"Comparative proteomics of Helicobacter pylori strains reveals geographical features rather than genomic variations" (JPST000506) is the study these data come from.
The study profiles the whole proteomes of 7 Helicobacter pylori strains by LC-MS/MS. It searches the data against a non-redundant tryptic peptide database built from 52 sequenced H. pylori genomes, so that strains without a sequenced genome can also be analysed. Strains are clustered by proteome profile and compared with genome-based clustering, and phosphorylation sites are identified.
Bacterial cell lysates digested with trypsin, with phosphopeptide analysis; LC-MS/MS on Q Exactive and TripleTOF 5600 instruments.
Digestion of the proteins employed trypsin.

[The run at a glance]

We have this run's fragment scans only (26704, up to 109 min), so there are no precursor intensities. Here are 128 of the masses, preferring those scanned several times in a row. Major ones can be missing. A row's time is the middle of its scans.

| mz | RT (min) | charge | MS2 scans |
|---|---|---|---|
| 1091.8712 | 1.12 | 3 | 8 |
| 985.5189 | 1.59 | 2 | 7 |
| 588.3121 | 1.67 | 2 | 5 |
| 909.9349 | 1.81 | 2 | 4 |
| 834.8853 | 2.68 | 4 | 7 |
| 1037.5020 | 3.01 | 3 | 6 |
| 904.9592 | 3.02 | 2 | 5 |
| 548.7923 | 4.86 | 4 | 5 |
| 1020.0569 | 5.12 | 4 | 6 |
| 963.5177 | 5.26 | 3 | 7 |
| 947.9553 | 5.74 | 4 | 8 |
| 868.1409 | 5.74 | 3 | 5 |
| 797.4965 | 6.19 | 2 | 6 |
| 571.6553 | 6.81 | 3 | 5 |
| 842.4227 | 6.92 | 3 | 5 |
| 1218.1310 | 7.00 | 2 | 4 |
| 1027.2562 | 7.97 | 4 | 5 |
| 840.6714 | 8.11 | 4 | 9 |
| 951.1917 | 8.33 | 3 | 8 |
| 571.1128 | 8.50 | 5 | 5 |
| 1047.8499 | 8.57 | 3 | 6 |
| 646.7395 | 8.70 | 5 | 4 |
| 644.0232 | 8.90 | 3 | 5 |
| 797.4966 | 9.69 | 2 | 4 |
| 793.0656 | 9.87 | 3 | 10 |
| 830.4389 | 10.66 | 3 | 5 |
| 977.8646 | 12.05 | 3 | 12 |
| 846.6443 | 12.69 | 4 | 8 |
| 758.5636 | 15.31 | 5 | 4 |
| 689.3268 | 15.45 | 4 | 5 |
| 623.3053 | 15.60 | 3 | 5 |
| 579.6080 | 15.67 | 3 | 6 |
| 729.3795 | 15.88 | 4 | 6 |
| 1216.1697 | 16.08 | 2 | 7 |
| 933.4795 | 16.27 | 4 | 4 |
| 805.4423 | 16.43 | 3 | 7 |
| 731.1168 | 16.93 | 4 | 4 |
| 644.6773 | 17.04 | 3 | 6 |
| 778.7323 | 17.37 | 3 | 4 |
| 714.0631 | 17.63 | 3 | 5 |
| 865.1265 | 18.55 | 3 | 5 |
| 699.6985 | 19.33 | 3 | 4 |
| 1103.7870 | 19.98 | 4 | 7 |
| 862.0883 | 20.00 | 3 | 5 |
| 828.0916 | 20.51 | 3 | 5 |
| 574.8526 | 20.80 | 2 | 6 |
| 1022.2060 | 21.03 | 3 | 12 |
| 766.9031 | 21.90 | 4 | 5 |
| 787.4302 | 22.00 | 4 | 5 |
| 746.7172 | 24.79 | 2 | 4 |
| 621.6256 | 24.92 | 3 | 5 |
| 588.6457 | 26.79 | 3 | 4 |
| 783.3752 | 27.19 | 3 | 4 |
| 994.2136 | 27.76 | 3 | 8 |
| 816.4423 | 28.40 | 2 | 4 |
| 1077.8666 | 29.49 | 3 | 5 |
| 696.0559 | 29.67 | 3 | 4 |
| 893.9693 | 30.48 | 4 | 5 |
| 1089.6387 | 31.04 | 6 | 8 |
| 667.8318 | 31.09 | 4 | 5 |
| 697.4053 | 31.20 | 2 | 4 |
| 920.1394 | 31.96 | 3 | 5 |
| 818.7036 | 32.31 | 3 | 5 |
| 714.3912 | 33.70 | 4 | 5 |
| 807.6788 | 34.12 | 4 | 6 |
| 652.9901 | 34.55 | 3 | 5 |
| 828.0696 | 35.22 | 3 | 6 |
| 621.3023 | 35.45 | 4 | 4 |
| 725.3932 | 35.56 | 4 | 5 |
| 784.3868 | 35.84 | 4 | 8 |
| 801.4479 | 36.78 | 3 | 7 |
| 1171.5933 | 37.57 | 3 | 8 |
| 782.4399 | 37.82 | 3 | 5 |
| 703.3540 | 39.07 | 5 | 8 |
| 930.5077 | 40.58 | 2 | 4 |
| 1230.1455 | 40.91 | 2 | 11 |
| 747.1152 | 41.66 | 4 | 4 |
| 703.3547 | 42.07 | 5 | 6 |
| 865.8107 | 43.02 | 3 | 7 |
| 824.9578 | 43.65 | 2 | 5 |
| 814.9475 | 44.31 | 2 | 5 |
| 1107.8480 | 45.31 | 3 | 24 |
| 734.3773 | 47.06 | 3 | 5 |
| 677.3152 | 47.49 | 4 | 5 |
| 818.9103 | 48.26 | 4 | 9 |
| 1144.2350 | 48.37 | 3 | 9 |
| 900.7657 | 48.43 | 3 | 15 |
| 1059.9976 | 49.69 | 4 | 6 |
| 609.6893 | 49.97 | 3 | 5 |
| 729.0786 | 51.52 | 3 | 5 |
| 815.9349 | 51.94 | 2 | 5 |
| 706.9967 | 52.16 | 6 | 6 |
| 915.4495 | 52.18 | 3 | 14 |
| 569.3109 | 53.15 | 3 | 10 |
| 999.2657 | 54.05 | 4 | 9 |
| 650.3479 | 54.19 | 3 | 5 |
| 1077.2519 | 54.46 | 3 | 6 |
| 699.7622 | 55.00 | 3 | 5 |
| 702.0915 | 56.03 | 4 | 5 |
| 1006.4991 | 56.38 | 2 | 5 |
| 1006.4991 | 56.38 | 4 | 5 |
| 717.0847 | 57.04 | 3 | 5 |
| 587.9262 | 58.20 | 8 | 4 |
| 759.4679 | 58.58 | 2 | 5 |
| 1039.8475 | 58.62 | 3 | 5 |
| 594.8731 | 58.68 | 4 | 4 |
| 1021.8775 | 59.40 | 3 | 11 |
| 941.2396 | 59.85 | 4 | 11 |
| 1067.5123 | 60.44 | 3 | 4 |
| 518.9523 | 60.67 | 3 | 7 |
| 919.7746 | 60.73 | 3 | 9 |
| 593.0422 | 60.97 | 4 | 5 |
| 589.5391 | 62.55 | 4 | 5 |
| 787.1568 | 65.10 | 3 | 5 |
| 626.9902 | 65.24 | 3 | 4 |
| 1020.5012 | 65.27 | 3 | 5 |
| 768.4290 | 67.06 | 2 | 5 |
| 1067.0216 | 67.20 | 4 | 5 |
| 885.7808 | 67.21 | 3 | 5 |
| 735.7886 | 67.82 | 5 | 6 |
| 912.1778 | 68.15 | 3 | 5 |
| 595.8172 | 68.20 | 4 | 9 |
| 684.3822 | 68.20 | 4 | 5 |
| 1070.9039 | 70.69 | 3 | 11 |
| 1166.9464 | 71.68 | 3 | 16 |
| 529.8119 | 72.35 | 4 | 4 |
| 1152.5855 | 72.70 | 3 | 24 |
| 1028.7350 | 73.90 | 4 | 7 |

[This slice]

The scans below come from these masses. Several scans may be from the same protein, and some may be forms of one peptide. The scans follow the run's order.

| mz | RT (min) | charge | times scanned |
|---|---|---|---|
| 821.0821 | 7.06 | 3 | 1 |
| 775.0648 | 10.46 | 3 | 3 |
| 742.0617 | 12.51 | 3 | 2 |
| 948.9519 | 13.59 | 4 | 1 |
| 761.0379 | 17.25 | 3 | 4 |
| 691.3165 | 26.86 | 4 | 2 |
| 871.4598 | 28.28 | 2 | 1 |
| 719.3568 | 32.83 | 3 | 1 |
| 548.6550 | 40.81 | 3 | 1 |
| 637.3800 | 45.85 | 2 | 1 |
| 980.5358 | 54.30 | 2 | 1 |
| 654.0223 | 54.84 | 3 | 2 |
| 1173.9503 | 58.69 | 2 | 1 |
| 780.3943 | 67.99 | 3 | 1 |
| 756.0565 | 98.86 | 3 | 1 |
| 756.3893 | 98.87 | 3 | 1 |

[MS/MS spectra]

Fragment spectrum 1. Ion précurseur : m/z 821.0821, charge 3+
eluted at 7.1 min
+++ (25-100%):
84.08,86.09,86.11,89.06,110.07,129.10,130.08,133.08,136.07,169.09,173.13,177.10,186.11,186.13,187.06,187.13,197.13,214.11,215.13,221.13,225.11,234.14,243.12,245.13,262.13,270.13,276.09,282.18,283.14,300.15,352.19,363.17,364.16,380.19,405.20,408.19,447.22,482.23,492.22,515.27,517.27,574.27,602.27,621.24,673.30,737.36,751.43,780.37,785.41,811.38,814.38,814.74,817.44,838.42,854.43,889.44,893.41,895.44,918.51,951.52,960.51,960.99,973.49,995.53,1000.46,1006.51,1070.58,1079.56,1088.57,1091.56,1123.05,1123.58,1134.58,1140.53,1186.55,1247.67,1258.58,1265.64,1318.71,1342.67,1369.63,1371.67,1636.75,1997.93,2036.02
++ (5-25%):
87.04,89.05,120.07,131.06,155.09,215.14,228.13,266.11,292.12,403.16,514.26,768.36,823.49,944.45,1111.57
Sequence: ELGEIPFYGHALTDTGMILIDR - very likely, 90%
Matched peaks: imm L/I 86.09, y10 1134.58, y17^2 960.51, y9^2 517.27, y11 1247.67, imm H 110.07, b3 300.15, y8 918.51, y12 1318.71, y15^2 838.42, a2 215.14

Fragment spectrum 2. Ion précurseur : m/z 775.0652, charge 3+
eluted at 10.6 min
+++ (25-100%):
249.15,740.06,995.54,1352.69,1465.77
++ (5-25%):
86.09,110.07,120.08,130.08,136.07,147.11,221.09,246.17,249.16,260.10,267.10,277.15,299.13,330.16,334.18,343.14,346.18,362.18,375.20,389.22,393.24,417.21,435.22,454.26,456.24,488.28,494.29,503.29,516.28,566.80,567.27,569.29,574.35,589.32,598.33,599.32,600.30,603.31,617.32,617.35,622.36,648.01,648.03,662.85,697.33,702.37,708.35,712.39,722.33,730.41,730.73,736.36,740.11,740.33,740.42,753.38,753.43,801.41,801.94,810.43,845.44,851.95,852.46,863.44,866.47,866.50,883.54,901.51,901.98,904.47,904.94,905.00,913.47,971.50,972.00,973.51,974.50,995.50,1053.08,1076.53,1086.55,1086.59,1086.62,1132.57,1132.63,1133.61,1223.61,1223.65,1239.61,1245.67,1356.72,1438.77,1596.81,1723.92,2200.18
Sequence: LYGM[+57.0215]VTLDQIHEIMQTFVK - toss-up, 40%; or [+57.0215]-LYGMVTLDQIHEIMQTFVK - long shot, 30%
Matched peaks under the best match: y8 995.54, y16^2 995.50, y7 866.47, y6 753.38, b2 277.15, imm Y 136.07, y9 1132.57, imm H 110.07, y9^2 566.80, b3 334.18, y3 393.24, a2 249.16, y5 622.36, y1 147.11, y6-NH3 736.36, y14^2 851.95, y11-NH3 1356.72, y4 494.29, y13^2 801.41, y10 1245.67

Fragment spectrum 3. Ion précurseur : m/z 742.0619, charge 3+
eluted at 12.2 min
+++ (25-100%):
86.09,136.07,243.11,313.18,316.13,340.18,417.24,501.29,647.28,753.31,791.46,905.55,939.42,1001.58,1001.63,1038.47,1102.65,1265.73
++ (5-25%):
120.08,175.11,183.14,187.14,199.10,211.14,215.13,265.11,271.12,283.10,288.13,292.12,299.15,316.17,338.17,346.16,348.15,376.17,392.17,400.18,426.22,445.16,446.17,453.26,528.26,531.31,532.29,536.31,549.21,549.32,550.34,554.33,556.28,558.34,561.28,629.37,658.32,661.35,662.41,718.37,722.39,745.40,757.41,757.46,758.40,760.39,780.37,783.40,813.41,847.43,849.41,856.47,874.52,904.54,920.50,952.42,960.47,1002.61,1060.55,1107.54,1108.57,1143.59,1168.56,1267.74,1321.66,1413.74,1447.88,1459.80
Sequence: SDPTFVLAQYTPIEITLTSK - very likely, 90%
Matched peaks: y9 1001.58, y7 791.46, y10 1102.65, imm L/I 86.09, y9^2 501.29, internal PTFVLA 629.37, imm F 120.08, b7 760.39, y5 549.32, y5-NH3 532.29, y6 662.41, y8 904.54, y5-H2O 531.31, b8-H2O 813.41, y19-NH3^2 1060.55

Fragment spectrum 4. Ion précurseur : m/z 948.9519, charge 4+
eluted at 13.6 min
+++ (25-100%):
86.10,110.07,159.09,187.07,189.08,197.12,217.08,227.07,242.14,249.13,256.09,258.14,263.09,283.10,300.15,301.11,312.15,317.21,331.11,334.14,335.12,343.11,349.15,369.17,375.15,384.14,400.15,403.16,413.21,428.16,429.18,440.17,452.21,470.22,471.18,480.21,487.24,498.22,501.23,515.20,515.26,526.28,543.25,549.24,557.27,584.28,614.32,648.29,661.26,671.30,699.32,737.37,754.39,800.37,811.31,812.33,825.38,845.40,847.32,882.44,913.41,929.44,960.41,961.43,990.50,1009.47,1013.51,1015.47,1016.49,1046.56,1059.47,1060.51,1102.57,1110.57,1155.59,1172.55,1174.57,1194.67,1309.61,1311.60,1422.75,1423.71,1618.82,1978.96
Sequence: N[+0.9840]GSWSQGELVSENALQLSEGSPVLHYGQAC[+57.0215]FEGLK - toss-up, 45%; or N[+0.9840]GSWSQGELVSENALQISEGSPVLHYGQAC[+57.0215]FEGLK - toss-up, 45%
Matched peaks under the best match: y10 1172.55, y9 1009.47, y18 1978.96, y11 1309.61, y14 1618.82, imm L/I 86.10, b8 847.32, b4-H2O 428.16, b5-H2O 515.20, b9 960.41, b10 1059.47, b6 661.26

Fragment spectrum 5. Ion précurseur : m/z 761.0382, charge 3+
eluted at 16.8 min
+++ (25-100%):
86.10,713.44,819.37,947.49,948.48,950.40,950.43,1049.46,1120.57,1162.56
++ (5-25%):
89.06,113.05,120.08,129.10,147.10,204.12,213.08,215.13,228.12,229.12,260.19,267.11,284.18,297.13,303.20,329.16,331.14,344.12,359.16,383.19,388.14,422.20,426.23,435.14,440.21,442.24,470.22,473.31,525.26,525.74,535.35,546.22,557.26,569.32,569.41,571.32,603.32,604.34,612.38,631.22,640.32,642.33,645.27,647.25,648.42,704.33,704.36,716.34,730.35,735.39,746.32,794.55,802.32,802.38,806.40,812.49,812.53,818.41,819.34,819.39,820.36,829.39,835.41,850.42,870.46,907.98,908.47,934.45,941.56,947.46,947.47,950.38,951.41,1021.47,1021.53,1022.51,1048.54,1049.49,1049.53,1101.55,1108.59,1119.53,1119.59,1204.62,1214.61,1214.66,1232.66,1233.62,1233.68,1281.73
Sequence: N[+0.9840]GRIDFDMVIATPDMMAVVGK - near certain, 98%
Matched peaks: b9 1049.46, b7 819.37, b8 950.40, imm L/I 86.10, b10 1162.56, internal PDMMAV 645.27, y8 850.42, y5 473.31, internal PDM 344.12, y9 947.47, y7 735.39, b5 557.26, y11-H2O 1101.55, y12 1232.66, y3 303.20, imm F 120.08, y11 1119.53, a9 1021.47, b6 704.33, b3 329.16, b4 442.24, b7-NH3 802.32, y6 604.34, b13^2 716.34, y12-H2O 1214.61

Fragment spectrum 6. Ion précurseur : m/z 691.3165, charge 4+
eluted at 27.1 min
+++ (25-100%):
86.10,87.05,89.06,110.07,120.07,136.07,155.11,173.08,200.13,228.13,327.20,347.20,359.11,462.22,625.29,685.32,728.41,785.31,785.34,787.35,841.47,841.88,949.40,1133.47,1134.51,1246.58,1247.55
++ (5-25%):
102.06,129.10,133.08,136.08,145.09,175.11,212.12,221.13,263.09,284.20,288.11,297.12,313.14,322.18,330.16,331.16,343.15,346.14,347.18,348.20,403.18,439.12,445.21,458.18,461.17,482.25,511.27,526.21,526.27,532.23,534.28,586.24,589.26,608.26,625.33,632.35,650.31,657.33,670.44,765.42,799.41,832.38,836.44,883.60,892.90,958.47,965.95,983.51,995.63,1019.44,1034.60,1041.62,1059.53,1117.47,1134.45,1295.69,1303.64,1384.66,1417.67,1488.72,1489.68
Sequence: NLVGGEDFFTDLVHLNAYC[+57.0215]YDATK - toss-up, 60%
Matched peaks: imm L/I 86.10, b3 327.20, y14^2 841.88, b7 685.32, y16^2 965.95, y1-H2O 129.10, b8 832.38

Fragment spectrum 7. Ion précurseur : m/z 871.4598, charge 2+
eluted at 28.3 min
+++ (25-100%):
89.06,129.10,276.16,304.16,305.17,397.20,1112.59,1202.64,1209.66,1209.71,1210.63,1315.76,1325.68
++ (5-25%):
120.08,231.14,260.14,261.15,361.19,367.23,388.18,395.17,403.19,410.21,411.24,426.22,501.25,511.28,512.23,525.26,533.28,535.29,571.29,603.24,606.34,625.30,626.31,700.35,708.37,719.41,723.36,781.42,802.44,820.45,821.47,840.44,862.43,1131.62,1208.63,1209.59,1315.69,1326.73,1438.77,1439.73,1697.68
Sequence: unknown

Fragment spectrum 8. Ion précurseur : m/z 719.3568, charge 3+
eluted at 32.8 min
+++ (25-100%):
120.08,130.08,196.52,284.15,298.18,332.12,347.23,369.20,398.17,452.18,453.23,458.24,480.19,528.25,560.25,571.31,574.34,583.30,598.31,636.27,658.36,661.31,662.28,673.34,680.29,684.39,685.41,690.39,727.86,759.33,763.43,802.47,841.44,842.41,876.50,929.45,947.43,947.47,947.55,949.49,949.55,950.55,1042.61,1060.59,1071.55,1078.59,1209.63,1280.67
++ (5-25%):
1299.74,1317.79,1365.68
Sequence: TM[+15.9949]SSGVTPVAMEFLDNLSIK - very likely, 90%
Matched peaks: b7 680.29, y7 802.47, y9-H2O 1060.59, y11 1280.67, b10-H2O 929.45, b7-H2O 662.28, imm F 120.08, y9 1078.59, b10 947.47, b8-H2O 759.33, y8 949.55, y10 1209.63

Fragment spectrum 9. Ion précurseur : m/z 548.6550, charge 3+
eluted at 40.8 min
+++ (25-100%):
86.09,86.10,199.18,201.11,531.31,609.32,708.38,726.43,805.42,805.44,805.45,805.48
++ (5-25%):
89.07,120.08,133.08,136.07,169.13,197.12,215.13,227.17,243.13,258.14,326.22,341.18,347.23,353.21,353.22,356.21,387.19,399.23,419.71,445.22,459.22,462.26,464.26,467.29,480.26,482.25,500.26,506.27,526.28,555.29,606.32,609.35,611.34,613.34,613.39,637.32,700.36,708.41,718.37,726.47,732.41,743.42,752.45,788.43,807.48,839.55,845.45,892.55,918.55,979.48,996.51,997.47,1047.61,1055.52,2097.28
Sequence: LIIGSLEIPVFN[+0.9840]SIK - likely, 80%
Matched peaks: y7 805.44, y5 609.32, b7 726.43, y6 708.38, a2 199.18, y3 347.23, internal PVFN[+0.9840] 459.22, y4 462.26, internal GSLE 387.19, b9-H2O 918.55, y7-NH3 788.43, y4-NH3 445.22

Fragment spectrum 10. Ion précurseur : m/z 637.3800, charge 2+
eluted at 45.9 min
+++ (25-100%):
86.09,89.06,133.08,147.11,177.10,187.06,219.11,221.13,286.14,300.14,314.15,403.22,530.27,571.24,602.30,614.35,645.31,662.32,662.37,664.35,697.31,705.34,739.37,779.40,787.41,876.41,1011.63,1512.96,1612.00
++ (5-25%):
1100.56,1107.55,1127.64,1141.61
Sequence: none found

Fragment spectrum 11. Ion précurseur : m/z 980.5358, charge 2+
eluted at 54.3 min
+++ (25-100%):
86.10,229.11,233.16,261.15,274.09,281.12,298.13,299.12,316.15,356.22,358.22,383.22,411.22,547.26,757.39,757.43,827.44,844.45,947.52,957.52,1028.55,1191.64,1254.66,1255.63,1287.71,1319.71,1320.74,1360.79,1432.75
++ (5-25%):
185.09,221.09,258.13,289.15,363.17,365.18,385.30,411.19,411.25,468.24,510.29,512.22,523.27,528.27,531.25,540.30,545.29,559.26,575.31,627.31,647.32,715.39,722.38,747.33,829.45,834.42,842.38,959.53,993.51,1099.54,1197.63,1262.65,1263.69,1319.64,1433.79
Sequence: DLSIVLGSFAISPIEAAEK - very likely, 90%
Matched peaks: y8 844.45, b4-H2O 411.22, b3-H2O 298.13, y10 1028.55, y14 1432.75, y7 757.39, y9 957.52, b2 229.11, b3 316.15, y5 547.26, y12 1262.65, b5-H2O 510.29

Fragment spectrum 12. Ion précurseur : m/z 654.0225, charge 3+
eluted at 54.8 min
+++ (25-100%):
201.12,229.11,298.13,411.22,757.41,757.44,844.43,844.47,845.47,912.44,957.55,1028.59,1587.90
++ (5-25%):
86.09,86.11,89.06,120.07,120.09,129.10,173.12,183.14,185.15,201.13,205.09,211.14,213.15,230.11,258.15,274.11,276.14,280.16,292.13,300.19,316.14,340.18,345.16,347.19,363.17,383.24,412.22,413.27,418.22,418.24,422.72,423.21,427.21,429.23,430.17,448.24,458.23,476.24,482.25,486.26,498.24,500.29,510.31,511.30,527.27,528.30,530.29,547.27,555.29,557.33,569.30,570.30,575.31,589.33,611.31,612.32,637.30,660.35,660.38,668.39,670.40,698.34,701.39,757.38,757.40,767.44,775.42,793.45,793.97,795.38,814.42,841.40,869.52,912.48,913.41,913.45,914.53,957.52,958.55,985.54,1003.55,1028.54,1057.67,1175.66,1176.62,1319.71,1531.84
The same neutral mass as scan 11, at another charge. Recurring here: that scan's b3, y5, y8, y9 and y10.
Sequence: DLSIVLGSFAISPIEAAEK - near certain, 99%
Matched peaks: y7 757.41, a2 201.12, y8 844.43, b3-H2O 298.13, b4-H2O 411.22, b5 528.30, y6 660.35, b3 316.14, y8^2 422.72, y9 957.52, b10-H2O 985.54, y10 1028.54, y4 418.22, y5 547.27, b4 429.23, y15 1531.84, internal PIE 340.18, internal GSF 292.13, b10 1003.55, internal SIV 300.19, internal SPIE 427.21, y2-H2O 258.15, y1-H2O 129.10, y3 347.19, internal LSIV 413.27

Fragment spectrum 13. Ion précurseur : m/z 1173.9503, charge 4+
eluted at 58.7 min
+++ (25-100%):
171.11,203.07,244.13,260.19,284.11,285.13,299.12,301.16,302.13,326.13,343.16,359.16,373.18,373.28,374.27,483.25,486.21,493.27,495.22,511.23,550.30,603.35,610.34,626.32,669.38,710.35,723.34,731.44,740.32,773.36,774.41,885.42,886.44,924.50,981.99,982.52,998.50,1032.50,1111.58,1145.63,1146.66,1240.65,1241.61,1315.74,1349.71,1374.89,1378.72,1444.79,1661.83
Sequence: no reliable match

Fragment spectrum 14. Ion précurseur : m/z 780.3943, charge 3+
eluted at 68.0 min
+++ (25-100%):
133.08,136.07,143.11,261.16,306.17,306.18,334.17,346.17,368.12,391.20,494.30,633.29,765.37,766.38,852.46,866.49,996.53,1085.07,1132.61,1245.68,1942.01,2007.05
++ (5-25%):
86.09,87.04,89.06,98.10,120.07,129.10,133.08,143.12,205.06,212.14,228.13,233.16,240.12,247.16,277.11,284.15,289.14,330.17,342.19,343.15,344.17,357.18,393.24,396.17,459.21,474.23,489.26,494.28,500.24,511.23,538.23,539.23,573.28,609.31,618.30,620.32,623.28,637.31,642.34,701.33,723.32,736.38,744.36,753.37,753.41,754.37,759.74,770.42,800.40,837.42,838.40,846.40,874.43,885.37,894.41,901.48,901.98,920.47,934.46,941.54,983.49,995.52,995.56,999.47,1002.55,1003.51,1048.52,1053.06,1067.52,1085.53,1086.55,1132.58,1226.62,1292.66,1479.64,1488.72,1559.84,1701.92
Sequence: [+57.0215]-LYGM[+15.9949]VTLDQIHEIMQTFVK - likely, 75%
Matched peaks: a2 306.18, y17-CH4SO 1942.01, b3 391.20, b2 334.17, y7 866.49, internal YGM[+15.9949] 368.12, y4 494.30, y10 1245.68, y3 393.24, a1 143.12, y9 1132.58, y6-NH3 736.38, y15^2 iso1 901.98, y6 753.41, y8 995.52, b5 637.31, y8-H2O^2 489.26, y12 1488.72, y15^2 901.48, internal LDQ 357.18, internal HEIM 511.23, y17^2 1003.51, b4-CH4SO 474.23, b4 538.23, a5 609.31

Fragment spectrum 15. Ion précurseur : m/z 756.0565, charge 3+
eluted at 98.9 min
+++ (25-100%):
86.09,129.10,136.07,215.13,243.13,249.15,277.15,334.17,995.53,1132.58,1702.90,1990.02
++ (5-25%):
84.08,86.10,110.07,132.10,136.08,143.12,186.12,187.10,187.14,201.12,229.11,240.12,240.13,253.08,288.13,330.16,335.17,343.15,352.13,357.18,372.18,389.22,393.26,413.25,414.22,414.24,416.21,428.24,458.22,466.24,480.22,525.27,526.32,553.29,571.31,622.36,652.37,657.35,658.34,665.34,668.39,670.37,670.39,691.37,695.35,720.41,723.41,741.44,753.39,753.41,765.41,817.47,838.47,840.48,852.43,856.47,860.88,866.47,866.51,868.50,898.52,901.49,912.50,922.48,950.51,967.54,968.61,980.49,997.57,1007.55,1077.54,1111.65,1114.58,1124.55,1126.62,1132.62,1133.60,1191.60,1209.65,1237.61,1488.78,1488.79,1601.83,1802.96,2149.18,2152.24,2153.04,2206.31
Sequence: LYGMVTLDQIHEIMQTFVK - near certain, 99%
Matched peaks: y17 1990.02, b3 334.17, y14 1702.90, y9 1132.58, y8 995.53, y15^2 901.49, y18 2153.04, y13 1601.83, y5 622.36, y7 866.47, internal LDQ 357.18, internal TLDQ 458.22, y9-H2O 1114.58, b6 665.34, y6 753.39, y3 393.26

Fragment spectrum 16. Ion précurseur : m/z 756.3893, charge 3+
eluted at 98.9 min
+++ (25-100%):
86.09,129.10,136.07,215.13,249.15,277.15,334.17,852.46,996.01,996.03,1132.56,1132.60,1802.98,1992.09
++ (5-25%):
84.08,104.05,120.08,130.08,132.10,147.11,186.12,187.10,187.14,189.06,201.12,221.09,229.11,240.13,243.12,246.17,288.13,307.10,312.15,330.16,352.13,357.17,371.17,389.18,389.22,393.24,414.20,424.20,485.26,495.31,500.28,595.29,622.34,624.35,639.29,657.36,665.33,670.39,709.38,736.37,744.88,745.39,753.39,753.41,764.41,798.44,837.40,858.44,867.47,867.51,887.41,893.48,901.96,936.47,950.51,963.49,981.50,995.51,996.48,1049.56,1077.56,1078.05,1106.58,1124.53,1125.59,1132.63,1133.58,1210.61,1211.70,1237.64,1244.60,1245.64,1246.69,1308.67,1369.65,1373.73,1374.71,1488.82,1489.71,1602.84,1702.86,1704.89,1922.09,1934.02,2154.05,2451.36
Sequence: LYGMVTLDQIHEIMQTFVK isolated at M+1 - likely, 70%; or LYGMVTLDQ[+0.9840]IHEIMQTFVK - long shot, 15%
Matched peaks under the best match: a2 249.15, b3 334.17, imm L/I 86.09, y9 1132.60, b2 277.15, y6 753.39, imm K-NH3 84.08, y6-NH3 736.37, y14 1702.86, y8 995.51, y11 1373.73, b6 665.33, y5 622.34, y12^2 744.88, y10 1245.64

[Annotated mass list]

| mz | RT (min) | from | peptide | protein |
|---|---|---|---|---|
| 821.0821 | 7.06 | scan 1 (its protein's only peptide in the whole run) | ELGEIPFYGHALTDTGMILIDR | 1-acyl-sn-glycerol-3-phosphate acyltransferase (A0A238GWV6) (rests on one peptide) |
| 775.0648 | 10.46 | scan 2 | LYGM[+57.0215]VTLDQIHEIMQTFVK (only a guess) | aroQ, if the peptide is right |
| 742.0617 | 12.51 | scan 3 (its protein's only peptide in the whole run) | SDPTFVLAQYTPIEITLTSK | cag7 (rests on one peptide) |
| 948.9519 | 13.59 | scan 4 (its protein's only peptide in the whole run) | N[+0.9840]GSWSQGELVSENALQLSEGSPVLHYGQAC[+57.0215]FEGLK (I or L uncertain) | ilvE (rests on one peptide) |
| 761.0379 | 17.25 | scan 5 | N[+0.9840]GRIDFDMVIATPDMMAVVGK | rplA |
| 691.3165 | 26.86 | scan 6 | NLVGGEDFFTDLVHLNAYC[+57.0215]YDATK (uncertain) | a variant or close relative of glcD, if the peptide is right |
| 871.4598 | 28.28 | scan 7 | unassigned | - |
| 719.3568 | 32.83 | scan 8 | TM[+15.9949]SSGVTPVAMEFLDNLSIK | glcD |
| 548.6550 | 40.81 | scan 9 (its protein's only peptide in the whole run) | LIIGSLEIPVFN[+0.9840]SIK (uncertain) | gapA, if the peptide is right (rests on one peptide) |
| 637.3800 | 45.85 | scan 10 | unassigned | - |
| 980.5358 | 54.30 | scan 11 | DLSIVLGSFAISPIEAAEK | pbp1 |
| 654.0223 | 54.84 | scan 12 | DLSIVLGSFAISPIEAAEK | pbp1 |
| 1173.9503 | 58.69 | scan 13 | unassigned | - |
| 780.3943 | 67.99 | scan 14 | [+57.0215]-LYGM[+15.9949]VTLDQIHEIMQTFVK (uncertain) | aroQ, if the peptide is right |
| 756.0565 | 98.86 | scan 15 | LYGMVTLDQIHEIMQTFVK | aroQ |
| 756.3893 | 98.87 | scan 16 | LYGMVTLDQIHEIMQTFVK isolated at M+1 (uncertain) | aroQ |